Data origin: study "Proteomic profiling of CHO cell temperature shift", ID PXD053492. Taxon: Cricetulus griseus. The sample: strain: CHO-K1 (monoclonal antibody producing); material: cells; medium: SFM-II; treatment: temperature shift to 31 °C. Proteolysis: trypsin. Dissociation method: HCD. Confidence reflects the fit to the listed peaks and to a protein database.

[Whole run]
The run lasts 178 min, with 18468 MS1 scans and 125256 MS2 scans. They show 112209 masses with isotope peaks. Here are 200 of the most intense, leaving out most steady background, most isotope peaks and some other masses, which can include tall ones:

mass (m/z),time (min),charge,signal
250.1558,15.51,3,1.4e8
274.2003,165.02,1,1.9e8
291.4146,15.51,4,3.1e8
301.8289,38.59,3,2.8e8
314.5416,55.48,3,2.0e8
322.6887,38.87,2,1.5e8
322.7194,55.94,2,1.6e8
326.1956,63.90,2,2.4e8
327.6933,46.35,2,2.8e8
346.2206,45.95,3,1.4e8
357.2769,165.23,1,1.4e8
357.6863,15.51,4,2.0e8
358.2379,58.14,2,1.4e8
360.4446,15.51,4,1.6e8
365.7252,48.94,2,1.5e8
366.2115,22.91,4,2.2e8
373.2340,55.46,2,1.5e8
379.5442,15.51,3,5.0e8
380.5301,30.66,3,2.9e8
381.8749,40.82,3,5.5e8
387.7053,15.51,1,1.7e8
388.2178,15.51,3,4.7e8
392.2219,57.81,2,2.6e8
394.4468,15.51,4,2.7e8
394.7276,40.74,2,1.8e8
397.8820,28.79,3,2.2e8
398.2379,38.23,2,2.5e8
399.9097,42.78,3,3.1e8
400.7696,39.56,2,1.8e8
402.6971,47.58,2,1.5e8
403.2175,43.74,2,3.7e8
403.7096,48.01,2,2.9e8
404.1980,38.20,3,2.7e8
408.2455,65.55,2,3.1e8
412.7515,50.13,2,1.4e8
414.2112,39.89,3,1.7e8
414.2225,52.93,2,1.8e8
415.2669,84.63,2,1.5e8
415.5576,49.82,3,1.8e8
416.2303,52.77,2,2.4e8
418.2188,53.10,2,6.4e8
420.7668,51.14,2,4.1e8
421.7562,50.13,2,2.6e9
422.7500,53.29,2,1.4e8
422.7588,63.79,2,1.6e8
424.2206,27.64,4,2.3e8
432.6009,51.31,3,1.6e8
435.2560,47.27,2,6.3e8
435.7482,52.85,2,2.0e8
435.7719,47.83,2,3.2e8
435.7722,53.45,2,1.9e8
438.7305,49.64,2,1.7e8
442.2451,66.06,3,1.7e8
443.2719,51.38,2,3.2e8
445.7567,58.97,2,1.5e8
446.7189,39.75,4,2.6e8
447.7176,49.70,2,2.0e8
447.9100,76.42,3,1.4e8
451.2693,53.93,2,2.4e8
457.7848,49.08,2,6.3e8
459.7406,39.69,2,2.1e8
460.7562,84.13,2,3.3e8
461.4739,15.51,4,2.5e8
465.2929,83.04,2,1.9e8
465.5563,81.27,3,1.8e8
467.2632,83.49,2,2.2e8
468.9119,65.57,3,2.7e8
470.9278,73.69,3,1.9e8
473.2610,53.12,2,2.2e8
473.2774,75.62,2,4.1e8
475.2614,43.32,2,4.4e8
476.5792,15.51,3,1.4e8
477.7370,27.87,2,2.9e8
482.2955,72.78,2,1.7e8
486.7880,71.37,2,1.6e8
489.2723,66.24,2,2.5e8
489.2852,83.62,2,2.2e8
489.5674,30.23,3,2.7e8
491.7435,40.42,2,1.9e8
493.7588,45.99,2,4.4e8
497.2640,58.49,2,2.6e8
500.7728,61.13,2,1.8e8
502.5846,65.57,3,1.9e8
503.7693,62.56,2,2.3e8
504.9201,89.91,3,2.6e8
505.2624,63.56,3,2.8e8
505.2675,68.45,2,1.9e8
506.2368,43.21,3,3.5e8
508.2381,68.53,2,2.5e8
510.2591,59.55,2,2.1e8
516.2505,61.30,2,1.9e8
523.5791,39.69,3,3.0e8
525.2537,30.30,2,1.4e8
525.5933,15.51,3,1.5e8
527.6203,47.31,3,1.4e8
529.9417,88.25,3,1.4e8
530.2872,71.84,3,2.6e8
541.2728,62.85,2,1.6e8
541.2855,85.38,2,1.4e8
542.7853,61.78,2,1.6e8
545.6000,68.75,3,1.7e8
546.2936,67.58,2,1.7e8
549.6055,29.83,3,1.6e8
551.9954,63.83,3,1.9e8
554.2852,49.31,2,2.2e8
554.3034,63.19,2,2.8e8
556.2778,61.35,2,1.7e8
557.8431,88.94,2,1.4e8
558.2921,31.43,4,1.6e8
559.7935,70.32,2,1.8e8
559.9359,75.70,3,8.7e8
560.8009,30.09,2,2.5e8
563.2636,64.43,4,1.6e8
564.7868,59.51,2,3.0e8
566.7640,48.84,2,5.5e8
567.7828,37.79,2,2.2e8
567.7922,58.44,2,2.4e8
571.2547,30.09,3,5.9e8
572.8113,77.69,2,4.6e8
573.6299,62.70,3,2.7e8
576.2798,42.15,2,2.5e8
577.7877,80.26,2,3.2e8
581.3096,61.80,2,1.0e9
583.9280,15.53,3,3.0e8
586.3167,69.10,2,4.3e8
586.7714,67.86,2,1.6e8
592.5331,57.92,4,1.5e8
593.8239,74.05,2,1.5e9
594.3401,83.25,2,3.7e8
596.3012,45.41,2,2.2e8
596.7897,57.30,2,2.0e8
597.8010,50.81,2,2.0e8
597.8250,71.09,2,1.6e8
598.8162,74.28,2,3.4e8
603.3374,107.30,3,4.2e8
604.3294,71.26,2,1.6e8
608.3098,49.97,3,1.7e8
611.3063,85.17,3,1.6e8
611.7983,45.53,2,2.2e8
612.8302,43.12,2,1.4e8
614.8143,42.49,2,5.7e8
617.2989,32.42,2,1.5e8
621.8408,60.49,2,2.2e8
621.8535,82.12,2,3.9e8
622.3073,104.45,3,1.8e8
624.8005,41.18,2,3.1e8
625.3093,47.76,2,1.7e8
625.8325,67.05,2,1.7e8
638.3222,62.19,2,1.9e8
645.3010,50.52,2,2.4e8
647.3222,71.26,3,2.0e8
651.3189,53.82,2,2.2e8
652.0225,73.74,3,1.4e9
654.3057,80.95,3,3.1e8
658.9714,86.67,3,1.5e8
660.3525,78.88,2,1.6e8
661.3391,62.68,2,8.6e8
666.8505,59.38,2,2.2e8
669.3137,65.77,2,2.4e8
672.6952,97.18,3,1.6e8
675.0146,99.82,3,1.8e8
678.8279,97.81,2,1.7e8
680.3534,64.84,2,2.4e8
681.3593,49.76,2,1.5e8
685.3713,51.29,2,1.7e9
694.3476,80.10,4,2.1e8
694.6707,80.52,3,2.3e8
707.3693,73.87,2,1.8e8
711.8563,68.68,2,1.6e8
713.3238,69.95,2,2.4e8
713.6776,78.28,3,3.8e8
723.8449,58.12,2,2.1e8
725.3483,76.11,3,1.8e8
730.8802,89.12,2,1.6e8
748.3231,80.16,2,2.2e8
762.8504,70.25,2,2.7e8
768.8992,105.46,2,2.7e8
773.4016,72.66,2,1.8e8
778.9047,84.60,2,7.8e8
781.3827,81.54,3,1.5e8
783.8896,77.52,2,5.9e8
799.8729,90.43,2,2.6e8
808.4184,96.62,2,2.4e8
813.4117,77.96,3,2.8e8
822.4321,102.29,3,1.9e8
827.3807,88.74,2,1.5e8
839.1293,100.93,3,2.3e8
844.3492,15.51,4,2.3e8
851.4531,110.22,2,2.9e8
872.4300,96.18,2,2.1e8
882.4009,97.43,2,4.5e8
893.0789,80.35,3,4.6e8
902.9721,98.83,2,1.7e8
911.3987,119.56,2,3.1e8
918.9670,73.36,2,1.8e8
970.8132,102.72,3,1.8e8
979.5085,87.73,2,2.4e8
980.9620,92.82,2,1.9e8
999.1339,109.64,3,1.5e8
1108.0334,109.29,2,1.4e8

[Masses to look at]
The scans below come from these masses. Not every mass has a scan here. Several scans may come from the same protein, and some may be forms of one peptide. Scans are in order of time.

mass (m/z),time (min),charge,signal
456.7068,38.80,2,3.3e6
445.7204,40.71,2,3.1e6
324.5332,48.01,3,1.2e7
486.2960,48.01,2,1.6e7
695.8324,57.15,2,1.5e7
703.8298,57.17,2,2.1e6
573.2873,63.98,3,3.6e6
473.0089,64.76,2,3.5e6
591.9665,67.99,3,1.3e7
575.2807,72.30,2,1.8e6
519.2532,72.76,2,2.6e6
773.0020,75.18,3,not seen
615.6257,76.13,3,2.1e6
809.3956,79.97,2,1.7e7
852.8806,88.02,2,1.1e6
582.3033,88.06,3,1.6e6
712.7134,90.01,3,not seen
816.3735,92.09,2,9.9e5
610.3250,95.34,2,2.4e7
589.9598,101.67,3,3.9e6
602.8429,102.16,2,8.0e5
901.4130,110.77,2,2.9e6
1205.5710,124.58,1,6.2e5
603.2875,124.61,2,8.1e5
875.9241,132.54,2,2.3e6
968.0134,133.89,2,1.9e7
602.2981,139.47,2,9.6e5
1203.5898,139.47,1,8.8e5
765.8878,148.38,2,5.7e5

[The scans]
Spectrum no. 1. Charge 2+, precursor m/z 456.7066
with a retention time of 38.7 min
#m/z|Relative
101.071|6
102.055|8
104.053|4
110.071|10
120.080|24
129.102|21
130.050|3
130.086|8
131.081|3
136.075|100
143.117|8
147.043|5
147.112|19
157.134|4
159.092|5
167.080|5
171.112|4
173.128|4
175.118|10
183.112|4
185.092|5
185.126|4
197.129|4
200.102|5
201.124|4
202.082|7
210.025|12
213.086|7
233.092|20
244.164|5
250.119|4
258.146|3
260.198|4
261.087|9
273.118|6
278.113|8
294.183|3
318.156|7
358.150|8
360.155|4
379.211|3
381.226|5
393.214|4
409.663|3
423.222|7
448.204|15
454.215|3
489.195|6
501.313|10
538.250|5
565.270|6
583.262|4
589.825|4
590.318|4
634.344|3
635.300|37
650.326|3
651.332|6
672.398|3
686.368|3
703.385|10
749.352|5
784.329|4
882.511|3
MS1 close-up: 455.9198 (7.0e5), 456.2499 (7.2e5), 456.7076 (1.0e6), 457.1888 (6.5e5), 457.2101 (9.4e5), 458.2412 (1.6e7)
Sequence: YNPDFEK (secure, 99%)
Protein: Glutathione S-transferase Mu 4 (I79_024324, G3IKC3)
Annotated peaks: E immonium 102.055, F immonium 120.080, y1-H2O 129.102, y1-NH3 130.086, Y immonium 136.075, y1 147.112, internal PD-CO 185.092, internal PD 213.086, a2 250.119, y2-H2O 258.146, b2-NH3 261.087, b2 278.113, y5²⁺ 318.156, internal PDF 360.155, y3 423.222, internal PDFE 489.195, y4 538.250, y5 635.300, y6 749.352

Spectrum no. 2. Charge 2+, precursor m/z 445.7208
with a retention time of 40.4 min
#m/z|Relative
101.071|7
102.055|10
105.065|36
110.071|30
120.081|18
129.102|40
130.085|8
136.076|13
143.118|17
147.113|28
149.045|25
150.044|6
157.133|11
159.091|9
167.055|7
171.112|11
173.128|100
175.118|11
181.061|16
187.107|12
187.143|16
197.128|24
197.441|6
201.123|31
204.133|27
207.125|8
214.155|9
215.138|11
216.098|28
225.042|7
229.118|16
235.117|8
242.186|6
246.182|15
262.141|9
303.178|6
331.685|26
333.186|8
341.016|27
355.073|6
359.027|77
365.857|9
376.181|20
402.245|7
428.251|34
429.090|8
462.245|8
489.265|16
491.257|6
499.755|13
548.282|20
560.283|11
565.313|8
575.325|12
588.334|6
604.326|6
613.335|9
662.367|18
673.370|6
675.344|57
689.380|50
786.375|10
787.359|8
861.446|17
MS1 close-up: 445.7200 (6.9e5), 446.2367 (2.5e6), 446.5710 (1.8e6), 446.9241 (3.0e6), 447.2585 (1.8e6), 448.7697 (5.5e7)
Sequence: SQWLNDK (secure, 99%)
Protein: Glutathione S-transferase Mu 4 (I79_024324, G3IKC3)
Annotated peaks: Q immonium 101.071, y1-H2O 129.102, y1-NH3 130.085, y1 147.113, W immonium 159.091, b2 216.098, y2 262.141, y3 376.181, y4 489.265, y5 675.344, y6-NH3 786.375

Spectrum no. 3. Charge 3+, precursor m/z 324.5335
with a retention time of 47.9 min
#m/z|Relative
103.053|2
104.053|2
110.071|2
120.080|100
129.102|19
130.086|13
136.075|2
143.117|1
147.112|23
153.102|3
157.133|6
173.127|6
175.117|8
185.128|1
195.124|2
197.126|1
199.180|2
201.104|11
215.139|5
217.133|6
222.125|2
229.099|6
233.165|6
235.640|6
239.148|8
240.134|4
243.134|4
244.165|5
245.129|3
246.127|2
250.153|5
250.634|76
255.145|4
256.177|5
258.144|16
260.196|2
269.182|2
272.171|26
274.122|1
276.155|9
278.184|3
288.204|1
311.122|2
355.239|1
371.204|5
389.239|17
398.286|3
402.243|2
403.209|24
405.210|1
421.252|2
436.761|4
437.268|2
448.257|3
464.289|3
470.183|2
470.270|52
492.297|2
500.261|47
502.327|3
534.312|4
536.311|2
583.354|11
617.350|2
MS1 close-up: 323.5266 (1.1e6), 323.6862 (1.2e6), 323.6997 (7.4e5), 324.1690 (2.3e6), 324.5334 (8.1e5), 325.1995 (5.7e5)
Sequence: VRVDILEK (secure, 99%)
Protein: Glutathione S-transferase Mu 4 (I79_024324, G3IKC3)
Annotated peaks: b2-NH3²⁺ 120.080, y1-H2O 129.102, y1-NH3 130.086, y1 147.112, y3²⁺ 195.124, internal LE-CO 215.139, b4²⁺ 235.640, b2-NH3 239.148, internal LE 243.134, b2 256.177, y2-H2O 258.144, y2 276.155, b3 355.239, internal RVD 371.204, y3 389.239, y7²⁺ 436.761, b4 470.270, y4 502.327, b5 583.354, y5 617.350

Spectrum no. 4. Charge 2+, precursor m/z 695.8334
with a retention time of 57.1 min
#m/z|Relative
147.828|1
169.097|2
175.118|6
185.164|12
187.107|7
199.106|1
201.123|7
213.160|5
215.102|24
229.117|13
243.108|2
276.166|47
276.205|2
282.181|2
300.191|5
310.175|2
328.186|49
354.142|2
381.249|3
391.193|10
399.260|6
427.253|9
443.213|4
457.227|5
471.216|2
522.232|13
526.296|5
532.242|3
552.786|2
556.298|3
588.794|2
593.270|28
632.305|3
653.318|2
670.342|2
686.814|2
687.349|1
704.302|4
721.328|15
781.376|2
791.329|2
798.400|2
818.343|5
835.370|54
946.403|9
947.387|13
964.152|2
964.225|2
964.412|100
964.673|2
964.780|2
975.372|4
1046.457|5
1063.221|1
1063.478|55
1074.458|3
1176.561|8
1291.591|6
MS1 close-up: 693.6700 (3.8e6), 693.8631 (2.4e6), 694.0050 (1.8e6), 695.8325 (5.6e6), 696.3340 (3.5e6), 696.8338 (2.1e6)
Sequence: VDIVENQAMDTR (secure, 99%)
Protein: Glutathione S-transferase Mu 4 (I79_024324, G3IKC3)
Annotated peaks: y1 175.118, internal IV-CO 185.164, a2 187.107, internal DI-CO 201.123, internal IV 213.160, b2 215.102, internal DI 229.117, internal NQ 243.108, y2 276.166, a3 300.191, b3-H2O 310.175, b3 328.186, y3 391.193, a4 399.260, b4 427.253, internal DIVE 457.227, internal VENQ 471.216, y4 522.232, y9²⁺ 532.242, b5 556.298, y5 593.270, b6-NH3 653.318, b6 670.342, y6-NH3 704.302, y6 721.328, b7-NH3 781.376, b7 798.400, y7-NH3 818.343, y7 835.370, y8-H2O 946.403, y8-NH3 947.387, y8 964.412, y9-NH3 1046.457, y9 1063.478, y10 1176.561, y11 1291.591

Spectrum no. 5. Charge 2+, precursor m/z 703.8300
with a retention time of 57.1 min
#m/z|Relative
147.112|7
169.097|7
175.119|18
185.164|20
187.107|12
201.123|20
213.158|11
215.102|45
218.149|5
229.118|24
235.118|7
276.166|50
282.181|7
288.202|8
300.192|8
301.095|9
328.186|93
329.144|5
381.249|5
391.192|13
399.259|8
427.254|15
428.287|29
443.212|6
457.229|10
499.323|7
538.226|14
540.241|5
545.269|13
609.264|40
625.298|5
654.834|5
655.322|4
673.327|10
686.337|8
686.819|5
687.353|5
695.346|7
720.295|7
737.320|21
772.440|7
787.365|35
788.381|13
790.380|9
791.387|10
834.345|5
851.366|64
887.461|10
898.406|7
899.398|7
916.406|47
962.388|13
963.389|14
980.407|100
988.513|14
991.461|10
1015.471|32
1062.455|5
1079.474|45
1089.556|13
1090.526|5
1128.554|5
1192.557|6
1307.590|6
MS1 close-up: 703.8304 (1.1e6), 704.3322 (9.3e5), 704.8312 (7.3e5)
Relative to scan 4, this peptide measures about 15.99 Da heavier. Recurring here: scan 4's b2, b3, b4, y1, y2 and y3. Moved by the same mass: that scan's y4 to 538.226, y5 to 609.264, y6 to 737.320, y7 to 851.366, y8 to 980.407.
Sequence: VDIVENQAM(ox)DTR (secure, 99%)
Protein: Glutathione S-transferase Mu 4 (I79_024324, G3IKC3)
Annotated peaks: y1 175.119, internal IV-CO 185.164, a2 187.107, internal DI-CO 201.123, internal IV 213.158, b2 215.102, internal DI 229.118, y2 276.166, a3 300.192, b3 328.186, y3 391.192, a4 399.259, b4 427.254, internal DIVE 457.229, y4 538.226, y9²⁺ 540.241, y5-CH4SO 545.269, y5 609.264, y6-CH4SO 673.327, y6-NH3 720.295, y6 737.320, y7-CH4SO 787.365, y7-NH3 834.345, y7 851.366, y8-CH4SO 916.406, y8-H2O 962.388, y8-NH3 963.389, y8 980.407, y9-CH4SO 1015.471, y9-NH3 1062.455, y9 1079.474, y10-CH4SO 1128.554, y10 1192.557, y11 1307.590

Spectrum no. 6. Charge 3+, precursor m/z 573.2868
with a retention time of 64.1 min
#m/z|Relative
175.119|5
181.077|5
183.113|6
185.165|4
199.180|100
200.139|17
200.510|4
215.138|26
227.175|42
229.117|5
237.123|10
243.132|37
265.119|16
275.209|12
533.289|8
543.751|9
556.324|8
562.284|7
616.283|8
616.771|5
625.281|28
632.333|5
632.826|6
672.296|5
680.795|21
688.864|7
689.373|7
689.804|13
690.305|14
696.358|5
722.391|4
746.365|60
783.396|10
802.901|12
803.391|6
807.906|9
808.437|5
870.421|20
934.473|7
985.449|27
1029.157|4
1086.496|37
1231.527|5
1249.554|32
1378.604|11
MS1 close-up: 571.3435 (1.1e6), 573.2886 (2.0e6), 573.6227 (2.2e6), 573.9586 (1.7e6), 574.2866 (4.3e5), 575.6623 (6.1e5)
Sequence: LLLEYTDSSYEEKK (secure, 99%)
Protein: Glutathione S-transferase Mu 4 (I79_024324, G3IKC3)
Annotated peaks: a2 199.180, internal LE-CO 215.138, b2 227.175, internal YT-CO 237.123, internal LE 243.132, internal YT 265.119, y2 275.209, y4 533.289, y9²⁺ 543.751, y10-H2O²⁺ 616.283, y10-NH3²⁺ 616.771, y10²⁺ 625.281, y11-H2O²⁺ 680.795, y11²⁺ 689.804, y11²⁺ isotope 690.305, y5 696.358, y6 783.396, y13²⁺ 802.901, y7 870.421, y8 985.449, y9 1086.496, y10 1249.554, y11 1378.604

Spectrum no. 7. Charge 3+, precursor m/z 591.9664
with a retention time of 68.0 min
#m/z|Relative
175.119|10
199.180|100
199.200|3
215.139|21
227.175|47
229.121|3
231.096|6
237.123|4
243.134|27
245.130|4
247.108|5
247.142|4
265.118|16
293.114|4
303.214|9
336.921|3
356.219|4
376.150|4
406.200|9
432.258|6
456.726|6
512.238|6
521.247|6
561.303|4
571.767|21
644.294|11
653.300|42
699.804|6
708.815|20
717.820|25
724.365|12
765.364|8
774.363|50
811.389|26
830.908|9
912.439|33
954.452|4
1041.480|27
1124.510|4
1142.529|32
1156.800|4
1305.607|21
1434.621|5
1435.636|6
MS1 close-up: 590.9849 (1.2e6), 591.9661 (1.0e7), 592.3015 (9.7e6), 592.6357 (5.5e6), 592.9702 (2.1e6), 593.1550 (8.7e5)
Sequence: LLLEYTETSYEEKR (secure, 99%)
Protein: Glutathione S-transferase Mu 4 (I79_024324, G3IKC3)
Annotated peaks: y1 175.119, a2 199.180, internal LE-CO 215.139, b2 227.175, internal TE 231.096, internal YT-CO 237.123, internal LE 243.134, internal YT-H2O 247.108, internal YT 265.118, internal EY 293.114, y2 303.214, internal LLE 356.219, y6²⁺ 406.200, y3 432.258, y7²⁺ 456.726, y8-H2O²⁺ 512.238, y8²⁺ 521.247, y4 561.303, y9²⁺ 571.767, y10-H2O²⁺ 644.294, y10²⁺ 653.300, y11-H2O²⁺ 708.815, y11²⁺ 717.820, y5 724.365, y12-H2O²⁺ 765.364, y12²⁺ 774.363, y6 811.389, y13²⁺ 830.908, y7 912.439, y8 1041.480, y9-H2O 1124.510, y9 1142.529, y10 1305.607, y11 1434.621, y11 isotope 1435.636

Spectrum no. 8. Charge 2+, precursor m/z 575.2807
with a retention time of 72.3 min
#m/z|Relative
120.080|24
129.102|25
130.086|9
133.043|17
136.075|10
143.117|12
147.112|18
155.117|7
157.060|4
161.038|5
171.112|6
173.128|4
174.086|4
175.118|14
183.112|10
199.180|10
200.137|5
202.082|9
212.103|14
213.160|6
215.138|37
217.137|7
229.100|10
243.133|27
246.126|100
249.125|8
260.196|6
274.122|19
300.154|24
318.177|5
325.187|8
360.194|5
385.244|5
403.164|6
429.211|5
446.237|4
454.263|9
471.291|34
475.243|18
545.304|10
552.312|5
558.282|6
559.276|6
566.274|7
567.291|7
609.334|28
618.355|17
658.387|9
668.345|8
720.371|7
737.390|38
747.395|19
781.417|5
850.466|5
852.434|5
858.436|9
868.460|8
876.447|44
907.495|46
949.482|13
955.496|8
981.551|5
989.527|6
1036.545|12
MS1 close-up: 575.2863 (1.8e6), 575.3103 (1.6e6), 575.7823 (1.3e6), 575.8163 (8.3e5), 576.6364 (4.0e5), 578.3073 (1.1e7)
Sequence: C(cam)LEEFPNLK (secure, 99%)
Protein: a variant or close relative of Glutathione S-transferase Mu 4 (I79_024324, G3IKC3)
Annotated peaks: F immonium 120.080, y1-H2O 129.102, y1-NH3 130.086, a1 133.043, y1 147.112, a2 246.126, y2 260.196, b2 274.122, internal PNL 325.187, b3 403.164, y4-NH3 454.263, y4 471.291, precursor-H2O²⁺ 566.274, y5 618.355, y6 747.395, y7-H2O 858.436, y7 876.447, y8 989.527
Likely interfering peptide: LEGLQGYTLR/2 at m/z 575.32, with y1 175.118, b2 243.133, b3 300.154, y4 552.312, y5 609.334, y6 737.390, y8 907.495, y9 1036.545

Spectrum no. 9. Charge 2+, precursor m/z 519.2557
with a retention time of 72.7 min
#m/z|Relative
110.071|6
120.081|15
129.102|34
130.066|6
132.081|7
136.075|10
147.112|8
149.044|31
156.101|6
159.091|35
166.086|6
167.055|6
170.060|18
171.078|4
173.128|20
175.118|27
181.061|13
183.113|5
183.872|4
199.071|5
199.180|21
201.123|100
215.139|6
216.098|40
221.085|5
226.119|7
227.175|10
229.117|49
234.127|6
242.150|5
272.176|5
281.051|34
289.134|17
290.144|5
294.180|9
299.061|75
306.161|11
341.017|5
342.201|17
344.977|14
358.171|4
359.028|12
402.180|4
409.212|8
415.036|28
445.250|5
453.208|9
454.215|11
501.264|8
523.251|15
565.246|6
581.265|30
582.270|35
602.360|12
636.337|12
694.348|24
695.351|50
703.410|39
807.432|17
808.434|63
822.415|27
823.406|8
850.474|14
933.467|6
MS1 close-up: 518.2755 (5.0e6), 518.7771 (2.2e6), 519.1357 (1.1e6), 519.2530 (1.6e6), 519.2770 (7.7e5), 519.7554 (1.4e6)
Relative to scan 2, the neutral mass is about 147.07 Da heavier. The peaks in common include that scan's b2. Shifted by that mass: scan 2's y1 to 294.180 (y2 here), y2 to 409.212 (y3 here), y3 to 523.251 (y4 here), y4 to 636.337 (y5 here), y5 to 822.415 (y6 here).
Sequence: SQWLNDKF (probable, 95%)
Protein: Glutathione S-transferase Mu 4 (I79_024324, G3IKC3)
Annotated peaks: F immonium 120.081, W immonium 159.091, y1 166.086, b2-NH3 199.071, b2 216.098, y2 294.180, b3 402.180, y3 409.212, y4 523.251, y5 636.337, y6 822.415

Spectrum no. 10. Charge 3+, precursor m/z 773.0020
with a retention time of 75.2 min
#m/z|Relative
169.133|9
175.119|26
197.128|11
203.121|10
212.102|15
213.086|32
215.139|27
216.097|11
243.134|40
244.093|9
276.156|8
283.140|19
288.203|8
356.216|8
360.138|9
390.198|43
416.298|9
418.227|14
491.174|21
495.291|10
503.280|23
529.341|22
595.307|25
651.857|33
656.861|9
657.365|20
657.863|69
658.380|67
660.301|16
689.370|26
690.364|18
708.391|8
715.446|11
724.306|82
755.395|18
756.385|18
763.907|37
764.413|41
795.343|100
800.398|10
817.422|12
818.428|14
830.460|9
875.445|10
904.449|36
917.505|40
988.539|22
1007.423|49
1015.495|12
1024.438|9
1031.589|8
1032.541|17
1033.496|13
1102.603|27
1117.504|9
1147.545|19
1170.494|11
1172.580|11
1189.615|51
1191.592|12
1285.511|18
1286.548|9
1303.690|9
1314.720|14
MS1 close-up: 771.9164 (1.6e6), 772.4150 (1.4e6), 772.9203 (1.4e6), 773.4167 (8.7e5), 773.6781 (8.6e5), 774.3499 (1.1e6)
Sequence: RYTMGDAPDYDQSQWLNEK (probable, 90%)
Protein: a variant or close relative of Glutathione S-transferase Mu 4 (I79_024324, G3IKC3)
Annotated peaks: internal GDA 244.093, y2 276.156, y3 390.198, internal PDYD 491.174, y4 503.280, y5 689.370, b6 724.306, b7 795.343, y6-NH3 800.398, y6 817.422, y7 904.449, b9 1007.423, y8-NH3 1015.495, y9 1147.545, b10 1170.494, b11 1285.511

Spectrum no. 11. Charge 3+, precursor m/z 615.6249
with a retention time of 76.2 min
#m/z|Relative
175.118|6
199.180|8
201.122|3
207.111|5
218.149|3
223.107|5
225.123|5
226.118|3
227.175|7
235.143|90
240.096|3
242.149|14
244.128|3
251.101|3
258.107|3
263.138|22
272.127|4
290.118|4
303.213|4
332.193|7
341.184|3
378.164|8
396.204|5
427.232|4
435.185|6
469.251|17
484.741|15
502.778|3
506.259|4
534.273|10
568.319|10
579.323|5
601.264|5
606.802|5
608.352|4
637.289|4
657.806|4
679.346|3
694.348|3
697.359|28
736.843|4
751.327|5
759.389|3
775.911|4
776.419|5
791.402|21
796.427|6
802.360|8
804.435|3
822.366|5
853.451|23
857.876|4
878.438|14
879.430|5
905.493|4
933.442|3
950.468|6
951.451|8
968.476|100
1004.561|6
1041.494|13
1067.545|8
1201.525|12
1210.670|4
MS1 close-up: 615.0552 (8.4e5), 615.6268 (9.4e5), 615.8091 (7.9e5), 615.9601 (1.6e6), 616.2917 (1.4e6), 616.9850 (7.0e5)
Sequence: IQMGTLC(cam)YSPDFEKR (secure, 99%)
Protein: Glutathione S-transferase Mu 4 (I79_024324, G3IKC3)
Annotated peaks: y1 175.118, b2-NH3 225.123, b2 242.149, internal MGT 290.118, y2 303.213, y6²⁺ 396.204, y4 579.323, y9²⁺ 601.264, y10²⁺ 657.806, y5 694.348, y12²⁺ 736.843, y6 791.402, y13²⁺ 802.360, y14-NH3²⁺ 857.876, y7 878.438, y8 1041.494, y9 1201.525

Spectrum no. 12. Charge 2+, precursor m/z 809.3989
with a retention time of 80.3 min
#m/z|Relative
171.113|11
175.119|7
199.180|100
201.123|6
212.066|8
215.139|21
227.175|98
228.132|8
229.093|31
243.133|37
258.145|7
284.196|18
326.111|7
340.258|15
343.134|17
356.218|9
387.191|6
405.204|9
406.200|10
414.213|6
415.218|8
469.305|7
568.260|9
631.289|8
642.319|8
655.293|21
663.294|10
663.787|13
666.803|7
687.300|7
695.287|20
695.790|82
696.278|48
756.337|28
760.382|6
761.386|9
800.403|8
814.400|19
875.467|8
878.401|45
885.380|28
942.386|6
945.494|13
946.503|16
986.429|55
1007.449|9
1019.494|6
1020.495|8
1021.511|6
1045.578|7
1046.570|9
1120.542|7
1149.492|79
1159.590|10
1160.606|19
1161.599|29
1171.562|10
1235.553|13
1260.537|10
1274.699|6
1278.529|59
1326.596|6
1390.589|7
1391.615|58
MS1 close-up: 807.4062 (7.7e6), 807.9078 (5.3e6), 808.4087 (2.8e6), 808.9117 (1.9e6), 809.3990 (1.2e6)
Compared with scan 7, the neutral mass is about 156.09 Da lighter. Shared peaks include scan 7's b2. Moved by the same mass: that scan's y5 to 568.260 (y4 here), y6 to 655.293 (y5 here), y7 to 756.337 (y6 here), y8 to 885.380 (y7 here), y9 to 986.429 (y8 here).
Sequence: LLLEYTETSYEEK (secure, 99%)
Protein: Glutathione S-transferase Mu 4 (I79_024324, G3IKC3)
Annotated peaks: a2 199.180, internal LE-CO 215.139, b2 227.175, internal LE 243.133, y2-H2O 258.145, b3 340.258, internal LLE 356.218, y3-H2O 387.191, internal LEY 406.200, b4 469.305, y4 568.260, y5 655.293, y11-H2O²⁺ 687.300, y6 756.337, y7 885.380, b8-H2O 945.494, y8 986.429, y9 1149.492, y10-H2O 1260.537, y10 1278.529, y11 1391.615

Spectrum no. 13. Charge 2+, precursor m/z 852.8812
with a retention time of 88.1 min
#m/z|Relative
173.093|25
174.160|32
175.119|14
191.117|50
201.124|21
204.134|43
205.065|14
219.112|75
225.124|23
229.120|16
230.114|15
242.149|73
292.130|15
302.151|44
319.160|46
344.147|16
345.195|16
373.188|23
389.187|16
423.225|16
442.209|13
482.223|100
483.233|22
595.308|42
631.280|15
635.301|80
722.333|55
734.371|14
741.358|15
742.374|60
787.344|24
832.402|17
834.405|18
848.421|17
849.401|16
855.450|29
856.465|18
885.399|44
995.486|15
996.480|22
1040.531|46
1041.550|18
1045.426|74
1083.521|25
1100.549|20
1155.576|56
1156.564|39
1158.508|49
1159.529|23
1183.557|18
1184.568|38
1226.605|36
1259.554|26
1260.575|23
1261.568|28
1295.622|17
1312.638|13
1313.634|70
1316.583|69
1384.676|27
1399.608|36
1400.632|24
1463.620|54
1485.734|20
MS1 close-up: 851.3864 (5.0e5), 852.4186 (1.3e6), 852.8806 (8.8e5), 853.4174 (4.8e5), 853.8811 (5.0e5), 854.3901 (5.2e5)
Sequence: IQM(ox)GTLC(cam)YSPDFEK (secure, 99%)
Protein: Glutathione S-transferase Mu 4 (I79_024324, G3IKC3)
Annotated peaks: b2-NH3 225.124, b2 242.149, b3 389.187, y3 423.225, y5 635.301, y6 722.333, y13-H2O²⁺ 787.344, y7 885.399, y8 1045.426, y9 1158.508, y10 1259.554, y11 1316.583, y12-CH4SO 1399.608, y12 1463.620
Likely interfering peptide: FATASADGQIFIYDGK/2 at m/z 852.41, with y2 204.134, b2 219.112, y3 319.160, y4 482.223, y5 595.308, y6 742.374, y9 1040.531, y11 1226.605, y12 1313.634, y13 1384.676

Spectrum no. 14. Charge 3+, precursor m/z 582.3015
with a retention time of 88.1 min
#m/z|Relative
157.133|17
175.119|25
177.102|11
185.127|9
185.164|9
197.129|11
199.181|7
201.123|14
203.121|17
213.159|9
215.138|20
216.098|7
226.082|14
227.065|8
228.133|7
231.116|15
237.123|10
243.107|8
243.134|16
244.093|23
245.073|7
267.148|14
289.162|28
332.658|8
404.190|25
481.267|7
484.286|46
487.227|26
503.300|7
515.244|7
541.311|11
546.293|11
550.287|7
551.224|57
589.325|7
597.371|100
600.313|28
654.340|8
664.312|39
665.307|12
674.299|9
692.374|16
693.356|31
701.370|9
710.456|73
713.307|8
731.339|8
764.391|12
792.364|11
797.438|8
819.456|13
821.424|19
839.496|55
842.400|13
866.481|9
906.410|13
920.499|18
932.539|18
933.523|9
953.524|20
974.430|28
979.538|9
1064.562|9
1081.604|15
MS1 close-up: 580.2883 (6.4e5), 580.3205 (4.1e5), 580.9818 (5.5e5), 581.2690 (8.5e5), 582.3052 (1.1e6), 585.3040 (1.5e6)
Sequence: IRVDILENQLM(ox)DNR (secure, 99%)
Protein: a variant or close relative of Glutathione S-transferase Mu 4 (I79_024324, G3IKC3)
Annotated peaks: y1 175.119, internal LE-CO 215.138, internal EN-CO 216.098, internal EN-H2O 226.082, internal NQ 243.107, internal LE 243.134, internal EN 244.093, y2 289.162, y5²⁺ 332.658, y3 404.190, b4 484.286, y4-CH4SO 487.227, b9²⁺ 541.311, y4 551.224, b10-NH3²⁺ 589.325, b5 597.371, y5-CH4SO 600.313, y5 664.312, b6 710.456, y6 792.364, b7 839.496, y7 906.410, b9-NH3 1064.562, b9 1081.604

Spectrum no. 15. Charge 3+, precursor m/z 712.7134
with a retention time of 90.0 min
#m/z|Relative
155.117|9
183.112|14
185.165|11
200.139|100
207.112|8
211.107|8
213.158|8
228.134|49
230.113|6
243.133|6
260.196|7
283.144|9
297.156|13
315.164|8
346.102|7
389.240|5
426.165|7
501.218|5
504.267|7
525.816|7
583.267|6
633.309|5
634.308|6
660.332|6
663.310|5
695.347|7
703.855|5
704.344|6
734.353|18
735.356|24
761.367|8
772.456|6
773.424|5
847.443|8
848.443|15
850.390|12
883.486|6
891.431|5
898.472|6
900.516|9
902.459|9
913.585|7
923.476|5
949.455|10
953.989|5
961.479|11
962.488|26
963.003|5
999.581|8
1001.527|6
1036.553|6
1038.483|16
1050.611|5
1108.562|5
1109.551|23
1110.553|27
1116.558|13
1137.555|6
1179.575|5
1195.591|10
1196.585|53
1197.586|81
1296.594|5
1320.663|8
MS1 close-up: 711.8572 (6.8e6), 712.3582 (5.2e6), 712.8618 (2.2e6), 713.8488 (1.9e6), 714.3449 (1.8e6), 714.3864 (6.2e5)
Sequence: TVHAGEVGSAEVVQQAVDVLK (probable, 90%)
Protein: Adenosine deaminase (Ada, G3HLR7)
Annotated peaks: b2-H2O 183.112, y2 260.196, y7 772.456, y8-NH3 883.486, b10-H2O 891.431, y8 900.516, y9 999.581, b11 1038.483, a12 1109.551, a12 isotope 1110.553, b12 1137.555
Likely interfering peptide: NLSFNITEDELK/2 at m/z 711.86, with b2 228.134, b3 315.164, y3 389.240, y4 504.267, y5 633.309, y6 734.353, y7 847.443, y8 961.479, y10 1195.591

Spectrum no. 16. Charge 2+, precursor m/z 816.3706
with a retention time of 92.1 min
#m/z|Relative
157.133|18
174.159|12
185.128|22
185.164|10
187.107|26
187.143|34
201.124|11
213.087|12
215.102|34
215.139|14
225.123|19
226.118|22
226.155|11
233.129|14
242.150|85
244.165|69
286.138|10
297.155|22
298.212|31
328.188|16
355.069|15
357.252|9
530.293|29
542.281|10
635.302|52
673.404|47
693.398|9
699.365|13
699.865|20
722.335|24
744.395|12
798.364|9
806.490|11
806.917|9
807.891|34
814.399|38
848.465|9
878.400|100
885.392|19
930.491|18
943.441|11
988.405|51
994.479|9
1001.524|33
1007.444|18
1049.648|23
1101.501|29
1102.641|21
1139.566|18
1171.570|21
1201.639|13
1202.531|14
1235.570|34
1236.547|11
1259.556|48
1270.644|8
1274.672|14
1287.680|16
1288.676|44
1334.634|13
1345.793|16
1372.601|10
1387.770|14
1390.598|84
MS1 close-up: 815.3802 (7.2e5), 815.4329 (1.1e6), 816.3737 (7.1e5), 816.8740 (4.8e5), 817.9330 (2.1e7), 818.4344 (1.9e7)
Compared with scan 13, this peptide measures about 73.02 Da lighter. The peaks in common include that scan's b2, y5, y6 and y7. Moved by the same mass: that scan's y12 to 1390.598.
Sequence: IQMGTLCYSPDFEK (secure, 99%)
Protein: Glutathione S-transferase Mu 4 (I79_024324, G3IKC3)
Annotated peaks: b2-NH3 225.123, b2 242.150, y5 635.302, y6 722.335, y7 885.392, y8 988.405, y9 1101.501, y10 1202.531, y11 1259.556, y12-H2O 1372.601, y12 1390.598

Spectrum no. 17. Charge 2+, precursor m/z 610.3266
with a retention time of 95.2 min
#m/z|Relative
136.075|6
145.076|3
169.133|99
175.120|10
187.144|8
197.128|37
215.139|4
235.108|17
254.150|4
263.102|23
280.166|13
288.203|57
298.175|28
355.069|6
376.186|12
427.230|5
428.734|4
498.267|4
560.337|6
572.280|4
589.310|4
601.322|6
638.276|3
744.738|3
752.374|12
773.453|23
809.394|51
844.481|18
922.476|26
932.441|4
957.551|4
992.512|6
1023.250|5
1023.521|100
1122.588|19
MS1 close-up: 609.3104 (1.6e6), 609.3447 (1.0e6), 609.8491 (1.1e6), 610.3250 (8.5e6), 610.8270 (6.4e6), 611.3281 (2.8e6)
Sequence: PVTLGYWDIR (secure, 99%)
Protein: Glutathione S-transferase Mu 4 (I79_024324, G3IKC3)
Annotated peaks: Y immonium 136.075, a2 169.133, y1 175.120, internal TL-CO 187.144, b2 197.128, internal TL 215.139, b3-H2O 280.166, y2 288.203, b3 298.175, y4-NH3 572.280, y4 589.310, precursor-H2O²⁺ 601.322, y5 752.374, y6 809.394, y7 922.476, b8 932.441, y8 1023.521, y9 1122.588
Likely interfering peptide: DFLAGGVAAAISK/2 at m/z 610.34, with b2 263.102, b3 376.186, y6 560.337, y9 773.453, y10 844.481

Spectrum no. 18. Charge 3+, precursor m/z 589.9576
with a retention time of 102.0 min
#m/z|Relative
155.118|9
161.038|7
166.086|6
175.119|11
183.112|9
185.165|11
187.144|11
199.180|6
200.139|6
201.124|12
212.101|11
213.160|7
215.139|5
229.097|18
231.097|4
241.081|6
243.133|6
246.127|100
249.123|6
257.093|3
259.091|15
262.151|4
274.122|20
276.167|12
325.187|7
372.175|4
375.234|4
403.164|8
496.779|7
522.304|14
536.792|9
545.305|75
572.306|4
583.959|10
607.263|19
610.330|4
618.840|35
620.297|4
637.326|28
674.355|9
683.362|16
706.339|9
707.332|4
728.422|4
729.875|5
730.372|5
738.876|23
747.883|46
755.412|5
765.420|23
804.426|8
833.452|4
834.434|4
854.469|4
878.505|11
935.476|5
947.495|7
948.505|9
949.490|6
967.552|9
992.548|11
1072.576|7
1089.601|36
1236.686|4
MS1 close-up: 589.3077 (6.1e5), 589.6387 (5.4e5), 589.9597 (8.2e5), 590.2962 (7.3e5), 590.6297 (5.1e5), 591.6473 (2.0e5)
Against scan 8, the neutral mass is about 618.30 Da heavier. Recurring here: scan 8's b2 and b3. Shifted by that mass: that scan's y1 to 765.420 (y6 here), y2 to 878.505 (y7 here), y4 to 1089.601 (y9 here).
Sequence: C(cam)LEEFPNLKDFISR (secure, 99%)
Protein: a variant or close relative of Glutathione S-transferase Mu 4 (I79_024324, G3IKC3)
Annotated peaks: y1 175.119, internal IS-H2O 183.112, internal IS 201.124, internal PN 212.101, internal LE-CO 215.139, internal EE-CO 231.097, internal EE-H2O 241.081, internal LE 243.133, a2 246.127, internal EE 259.091, y2 262.151, b2 274.122, internal PNL 325.187, internal LEE 372.175, y3 375.234, b3 403.164, y8²⁺ 496.779, y4 522.304, y9-NH3²⁺ 536.792, y9²⁺ 545.305, precursor-H2O³⁺ 583.959, y10-NH3²⁺ 610.330, y10²⁺ 618.840, y5-NH3 620.297, y5 637.326, y11-H2O²⁺ 674.355, y11²⁺ 683.362, y12-H2O²⁺ 738.876, y12²⁺ 747.883, y6 765.420, y13²⁺ 804.426, y7 878.505, y8 992.548, y9-NH3 1072.576, y9 1089.601

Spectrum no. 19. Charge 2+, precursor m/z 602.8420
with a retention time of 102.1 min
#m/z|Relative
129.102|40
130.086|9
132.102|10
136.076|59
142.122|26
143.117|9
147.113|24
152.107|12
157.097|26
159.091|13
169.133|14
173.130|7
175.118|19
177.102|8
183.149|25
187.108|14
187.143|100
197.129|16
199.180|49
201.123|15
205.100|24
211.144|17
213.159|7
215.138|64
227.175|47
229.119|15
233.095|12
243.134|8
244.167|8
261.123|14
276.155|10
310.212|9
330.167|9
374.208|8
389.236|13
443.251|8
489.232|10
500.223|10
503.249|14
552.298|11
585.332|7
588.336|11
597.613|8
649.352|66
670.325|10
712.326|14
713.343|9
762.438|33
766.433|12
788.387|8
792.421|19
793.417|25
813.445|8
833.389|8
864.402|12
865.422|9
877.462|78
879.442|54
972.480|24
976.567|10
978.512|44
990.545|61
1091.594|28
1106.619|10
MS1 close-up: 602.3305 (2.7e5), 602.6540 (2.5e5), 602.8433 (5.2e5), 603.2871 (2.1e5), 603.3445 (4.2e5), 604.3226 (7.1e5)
Sequence: LTIDLPYLEK (secure, 99%)
Protein: HAUS augmin-like complex subunit 6 isoform X2 (Haus6, A0A9J7JEU7)
Annotated peaks: y1-H2O 129.102, y1-NH3 130.086, Y immonium 136.076, y1 147.113, internal LP-CO 183.149, a2 187.143, b2-H2O 197.129, internal ID-CO 201.123, internal LP 211.144, b2 215.138, internal ID 229.119, internal LE 243.134, internal PY 261.123, y2 276.155, b3-H2O 310.212, internal TID 330.167, internal LPY 374.208, y3 389.236, b4 443.251, internal DLPY 489.232, internal PYLE 503.249, y4 552.298, y5 649.352, y6 762.438, y7 877.462, y8 990.545, y9 1091.594

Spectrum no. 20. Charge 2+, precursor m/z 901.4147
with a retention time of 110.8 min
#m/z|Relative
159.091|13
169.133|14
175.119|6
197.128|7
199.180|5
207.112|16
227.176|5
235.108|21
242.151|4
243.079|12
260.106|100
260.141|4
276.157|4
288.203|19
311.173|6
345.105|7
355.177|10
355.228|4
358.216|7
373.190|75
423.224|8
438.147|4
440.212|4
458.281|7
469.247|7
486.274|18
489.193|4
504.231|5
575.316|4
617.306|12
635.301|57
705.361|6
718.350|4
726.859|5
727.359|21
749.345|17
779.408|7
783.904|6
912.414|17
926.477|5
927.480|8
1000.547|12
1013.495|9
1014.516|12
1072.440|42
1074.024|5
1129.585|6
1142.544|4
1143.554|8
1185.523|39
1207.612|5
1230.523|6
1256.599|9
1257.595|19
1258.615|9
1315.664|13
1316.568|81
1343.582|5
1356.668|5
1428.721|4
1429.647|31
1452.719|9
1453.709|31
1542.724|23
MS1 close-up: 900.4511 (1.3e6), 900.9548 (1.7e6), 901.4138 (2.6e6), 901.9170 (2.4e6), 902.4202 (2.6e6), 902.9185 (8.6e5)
Relative to scan 1, the neutral mass is about 889.42 Da heavier. The peaks in common include that scan's y3, y5 and y6.
Sequence: MQLIMLC(cam)YNPDFEK (secure, 99%)
Protein: Glutathione S-transferase Mu 4 (I79_024324, G3IKC3)
Annotated peaks: internal LI-CO 199.180, internal LI 227.176, internal QL 242.151, b2-NH3 243.079, b2 260.106, y2 276.157, b3-H2O 355.177, internal LIM 358.216, b3 373.190, y3 423.224, internal C(cam)YN 438.147, a4 458.281, b4-NH3 469.247, b4 486.274, y5 635.301, y6 749.345, y7 912.414, y8 1072.440, y9 1185.523, y10 1316.568, y11 1429.647, y12 1542.724
Likely interfering peptide: AYLPVNESFGFTADLR/2 at m/z 900.45, with y1 175.119, b2 235.108, y2 288.203, y5 575.316, y7 779.408, y8 926.477, y10 1142.544, y13 1452.719

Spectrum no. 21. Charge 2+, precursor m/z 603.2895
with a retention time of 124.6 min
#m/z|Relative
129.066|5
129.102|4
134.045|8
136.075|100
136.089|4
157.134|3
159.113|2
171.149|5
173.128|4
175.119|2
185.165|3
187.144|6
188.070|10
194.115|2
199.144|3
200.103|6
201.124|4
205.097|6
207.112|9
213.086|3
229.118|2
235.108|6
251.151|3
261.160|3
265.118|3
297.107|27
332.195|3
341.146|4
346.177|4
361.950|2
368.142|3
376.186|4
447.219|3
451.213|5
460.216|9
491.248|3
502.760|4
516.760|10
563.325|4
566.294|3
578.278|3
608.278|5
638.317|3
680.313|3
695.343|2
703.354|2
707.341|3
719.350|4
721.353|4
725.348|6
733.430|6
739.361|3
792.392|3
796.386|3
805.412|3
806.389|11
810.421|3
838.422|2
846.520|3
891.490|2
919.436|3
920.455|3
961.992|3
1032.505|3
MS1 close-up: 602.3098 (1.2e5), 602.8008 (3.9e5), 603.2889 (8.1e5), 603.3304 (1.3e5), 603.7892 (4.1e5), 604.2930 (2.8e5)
Sequence: VTYVDFLAYD (secure, 99%)
Protein: Glutathione S-transferase Mu 4 (I79_024324, G3IKC3)
Annotated peaks: y1 134.045, Y immonium 136.075, a2 173.128, b2 201.124, internal AY-CO 207.112, internal AY 235.108, internal FL 261.160, internal TY 265.118, y2 297.107, internal FLA 332.195, b3-H2O 346.177, y3 368.142, internal DFL 376.186, internal DFLA 447.219, b5 578.278, b6-H2O 707.341, b6 725.348, b7 838.422

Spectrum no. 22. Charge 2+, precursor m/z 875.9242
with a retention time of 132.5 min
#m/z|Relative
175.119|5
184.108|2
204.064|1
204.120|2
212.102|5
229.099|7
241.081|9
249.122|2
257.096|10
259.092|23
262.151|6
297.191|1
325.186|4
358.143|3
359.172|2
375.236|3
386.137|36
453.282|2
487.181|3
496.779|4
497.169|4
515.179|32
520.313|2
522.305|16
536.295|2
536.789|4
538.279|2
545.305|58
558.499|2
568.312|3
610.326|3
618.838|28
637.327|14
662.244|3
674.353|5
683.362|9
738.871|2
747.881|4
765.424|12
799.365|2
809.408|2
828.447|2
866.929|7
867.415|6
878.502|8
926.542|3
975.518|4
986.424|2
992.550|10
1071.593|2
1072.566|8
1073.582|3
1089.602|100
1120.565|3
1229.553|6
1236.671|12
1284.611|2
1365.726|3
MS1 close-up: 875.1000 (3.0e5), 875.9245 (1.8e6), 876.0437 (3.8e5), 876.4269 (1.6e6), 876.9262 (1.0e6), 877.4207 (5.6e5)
Relative to scan 18, the neutral mass is about 17.02 Da lighter. Shared peaks include scan 18's y7, y8, y8²⁺, y9, y9²⁺, y10²⁺, y11²⁺ and y12²⁺. Moved by the same mass: that scan's b3 to 386.137.
Sequence: C(pyrocam)LEEFPNLKDFISR (favoured, 75%) / something else (outside chance, 25%)
Protein: a variant or close relative of Glutathione S-transferase Mu 4 (I79_024324, G3IKC3), if the peptide is right
Annotated peaks: y1 175.119, internal PN-CO 184.108, internal PN 212.102, a2 229.099, internal EE-H2O 241.081, b2 257.096, internal EE 259.092, y2 262.151, internal PNL 325.186, a3 358.143, internal FPN 359.172, y3 375.236, b3 386.137, internal PNLK 453.282, y8²⁺ 496.779, b4-H2O 497.169, b4 515.179, y4 522.305, y9-H2O²⁺ 536.295, y9-NH3²⁺ 536.789, y9²⁺ 545.305, y10-NH3²⁺ 610.326, y10²⁺ 618.838, y5 637.327, b5 662.244, y11-H2O²⁺ 674.353, y11²⁺ 683.362, y12-H2O²⁺ 738.871, y12²⁺ 747.881, y6 765.424, precursor-H2O²⁺ 866.929, precursor-NH3²⁺ 867.415, y7 878.502, y8-NH3 975.518, b8 986.424, y8 992.550, y9-H2O 1071.593, y9-NH3 1072.566, y9 1089.602, b10 1229.553, y10 1236.671, y11 1365.726

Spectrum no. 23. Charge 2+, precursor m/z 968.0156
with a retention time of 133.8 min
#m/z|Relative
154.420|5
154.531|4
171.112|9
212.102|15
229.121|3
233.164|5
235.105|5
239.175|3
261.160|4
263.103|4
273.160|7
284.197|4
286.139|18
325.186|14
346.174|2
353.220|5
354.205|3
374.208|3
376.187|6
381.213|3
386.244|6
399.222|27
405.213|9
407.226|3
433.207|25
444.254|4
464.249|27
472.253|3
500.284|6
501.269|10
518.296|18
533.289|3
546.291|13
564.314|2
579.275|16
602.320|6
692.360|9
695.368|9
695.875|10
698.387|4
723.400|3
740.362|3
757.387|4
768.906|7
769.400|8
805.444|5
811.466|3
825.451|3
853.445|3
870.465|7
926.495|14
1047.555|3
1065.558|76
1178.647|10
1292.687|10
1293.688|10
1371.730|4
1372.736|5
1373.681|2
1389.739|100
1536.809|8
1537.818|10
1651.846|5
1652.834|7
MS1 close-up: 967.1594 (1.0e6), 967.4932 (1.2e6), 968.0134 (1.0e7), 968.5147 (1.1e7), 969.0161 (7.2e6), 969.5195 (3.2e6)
Sequence: LGLDFPNLPYLIDGPYK (secure, 99%)
Protein: Glutathione S-transferase Mu 4 (I79_024324, G3IKC3)
Annotated peaks: b2 171.112, internal PN 212.102, internal DF-CO 235.105, internal DF 263.103, b3 284.197, internal GLD 286.139, internal PNL 325.186, internal LPY 374.208, internal LDF 376.187, b4-H2O 381.213, b4 399.222, y3 407.226, internal GLDF 433.207, y4 464.249, internal FPNL 472.253, a5 518.296, y9²⁺ 533.289, b5 546.291, y5 579.275, internal PYLID 602.320, y6 692.360, y12²⁺ 695.368, y12²⁺ isotope 695.875, internal PNLPYL 698.387, b7-NH3 740.362, b7 757.387, y13²⁺ 768.906, y7 805.444, b8-NH3 853.445, b8 870.465, y9-H2O 1047.555, y9 1065.558, y10 1178.647, y11 1292.687, y11 isotope 1293.688, y12-H2O 1371.730, y12-H2O isotope 1372.736, y12 1389.739, y13 1536.809, y13 isotope 1537.818, y14 1651.846

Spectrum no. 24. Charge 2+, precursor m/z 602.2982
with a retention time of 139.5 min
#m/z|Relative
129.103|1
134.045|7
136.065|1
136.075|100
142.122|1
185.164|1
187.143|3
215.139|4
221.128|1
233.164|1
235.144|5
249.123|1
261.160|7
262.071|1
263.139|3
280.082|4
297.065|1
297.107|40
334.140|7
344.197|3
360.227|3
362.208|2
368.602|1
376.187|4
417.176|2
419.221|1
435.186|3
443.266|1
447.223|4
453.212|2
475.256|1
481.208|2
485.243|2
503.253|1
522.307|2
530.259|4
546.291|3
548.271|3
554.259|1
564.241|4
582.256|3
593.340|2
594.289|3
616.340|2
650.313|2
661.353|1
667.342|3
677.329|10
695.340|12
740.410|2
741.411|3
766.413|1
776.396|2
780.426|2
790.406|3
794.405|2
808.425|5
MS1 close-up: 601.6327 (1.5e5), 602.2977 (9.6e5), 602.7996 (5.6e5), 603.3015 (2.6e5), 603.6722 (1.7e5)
Sequence: ITFADFLVYD (secure, 99%)
Protein: Glutathione S-transferase Mu 4 (I79_024324, G3IKC3)
Annotated peaks: y1 134.045, Y immonium 136.075, a2 187.143, b2 215.139, internal TF-CO 221.128, internal FL-CO 233.164, internal VY-CO 235.144, internal TF 249.123, internal FL 261.160, internal VY 263.139, y2 297.107, internal FAD 334.140, b3-H2O 344.197, internal FLV 360.227, b3 362.208, internal DFL 376.187, internal TFAD 435.186, internal ADFL 447.223, internal DFLV 475.256, internal FADF 481.208, b5-H2O 530.259, b5 548.271, a6 667.342, b6-H2O 677.329, b6 695.340, a7 780.426, b7 808.425

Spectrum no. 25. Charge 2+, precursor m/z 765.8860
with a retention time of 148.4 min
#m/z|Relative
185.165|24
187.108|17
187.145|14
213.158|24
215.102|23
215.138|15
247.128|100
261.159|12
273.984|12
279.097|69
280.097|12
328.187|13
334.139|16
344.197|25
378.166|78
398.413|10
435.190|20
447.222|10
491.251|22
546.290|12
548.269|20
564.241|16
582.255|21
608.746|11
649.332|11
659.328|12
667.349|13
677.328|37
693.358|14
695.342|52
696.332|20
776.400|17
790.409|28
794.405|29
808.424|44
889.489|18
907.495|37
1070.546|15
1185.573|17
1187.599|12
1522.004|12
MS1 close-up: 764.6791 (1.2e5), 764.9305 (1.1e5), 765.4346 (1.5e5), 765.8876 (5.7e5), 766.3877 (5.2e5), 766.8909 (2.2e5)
Against scan 24, the neutral mass is about 327.18 Da heavier. Shared peaks include that scan's b2, b5, b6 and b7.
Sequence: ITFADFLVYDVLD (secure, 99%)
Protein: Glutathione S-transferase Mu 4 (I79_024324, G3IKC3)
Annotated peaks: internal LV-CO 185.165, internal DV-CO 187.108, a2 187.145, internal LV 213.158, internal DV 215.102, b2 215.138, y2 247.128, internal FL 261.159, internal YD 279.097, y3-H2O 328.187, internal FAD 334.139, b3-H2O 344.197, internal VYD 378.166, internal ADFL 447.222, internal LVYD 491.251, b5 548.269, b6-H2O 677.328, b6 695.342, b7-H2O 790.409, b7 808.424, b8-H2O 889.489, b8 907.495, b9 1070.546, b10 1185.573

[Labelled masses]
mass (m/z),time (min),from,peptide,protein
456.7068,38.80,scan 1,YNPDFEK,Glutathione S-transferase Mu 4 (G3IKC3)
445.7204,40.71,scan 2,SQWLNDK,Glutathione S-transferase Mu 4 (G3IKC3)
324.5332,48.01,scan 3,VRVDILEK,Glutathione S-transferase Mu 4 (G3IKC3)
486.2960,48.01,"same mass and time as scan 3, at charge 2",VRVDILEK,Glutathione S-transferase Mu 4 (G3IKC3)
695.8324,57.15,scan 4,VDIVENQAMDTR,Glutathione S-transferase Mu 4 (G3IKC3)
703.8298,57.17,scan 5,VDIVENQAM(ox)DTR,Glutathione S-transferase Mu 4 (G3IKC3)
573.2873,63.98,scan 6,LLLEYTDSSYEEKK,Glutathione S-transferase Mu 4 (G3IKC3)
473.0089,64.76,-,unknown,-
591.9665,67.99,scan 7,LLLEYTETSYEEKR,Glutathione S-transferase Mu 4 (G3IKC3)
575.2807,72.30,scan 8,C(cam)LEEFPNLK,a variant or close relative of Glutathione S-transferase Mu 4 (G3IKC3)
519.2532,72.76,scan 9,SQWLNDKF,Glutathione S-transferase Mu 4 (G3IKC3)
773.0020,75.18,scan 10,RYTMGDAPDYDQSQWLNEK,a variant or close relative of Glutathione S-transferase Mu 4 (G3IKC3)
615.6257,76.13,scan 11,IQMGTLC(cam)YSPDFEKR,Glutathione S-transferase Mu 4 (G3IKC3)
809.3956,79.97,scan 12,LLLEYTETSYEEK,Glutathione S-transferase Mu 4 (G3IKC3)
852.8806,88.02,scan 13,IQM(ox)GTLC(cam)YSPDFEK,Glutathione S-transferase Mu 4 (G3IKC3)
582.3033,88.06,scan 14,IRVDILENQLM(ox)DNR,a variant or close relative of Glutathione S-transferase Mu 4 (G3IKC3)
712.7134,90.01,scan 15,TVHAGEVGSAEVVQQAVDVLK,Ada
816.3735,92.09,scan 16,IQMGTLCYSPDFEK,Glutathione S-transferase Mu 4 (G3IKC3)
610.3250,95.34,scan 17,PVTLGYWDIR,Glutathione S-transferase Mu 4 (G3IKC3)
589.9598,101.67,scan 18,C(cam)LEEFPNLKDFISR,a variant or close relative of Glutathione S-transferase Mu 4 (G3IKC3)
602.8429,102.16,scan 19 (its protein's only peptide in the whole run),LTIDLPYLEK,Haus6 (rests on one peptide)
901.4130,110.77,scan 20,MQLIMLC(cam)YNPDFEK,Glutathione S-transferase Mu 4 (G3IKC3)
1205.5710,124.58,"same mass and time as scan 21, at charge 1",VTYVDFLAYD,Glutathione S-transferase Mu 4 (G3IKC3)
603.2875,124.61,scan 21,VTYVDFLAYD,Glutathione S-transferase Mu 4 (G3IKC3)
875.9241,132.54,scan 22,C(pyrocam)LEEFPNLKDFISR (uncertain),"a variant or close relative of Glutathione S-transferase Mu 4 (G3IKC3), if the peptide is right"
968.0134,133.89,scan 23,LGLDFPNLPYLIDGPYK,Glutathione S-transferase Mu 4 (G3IKC3)
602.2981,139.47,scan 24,ITFADFLVYD,Glutathione S-transferase Mu 4 (G3IKC3)
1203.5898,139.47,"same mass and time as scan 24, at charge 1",ITFADFLVYD,Glutathione S-transferase Mu 4 (G3IKC3)
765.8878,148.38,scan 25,ITFADFLVYDVLD,Glutathione S-transferase Mu 4 (G3IKC3)

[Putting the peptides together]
- Scans 1, 2, 3, 4, 5, 6, 7, 8, 9, 10, 11, 12, 13, 14, 16, 17, 18, 20, 21, 23, 24 and 25: 20 peptides of Glutathione S-transferase Mu 4 (I79_024324, G3IKC3) or of its close relatives. Scan 22 may belong here too.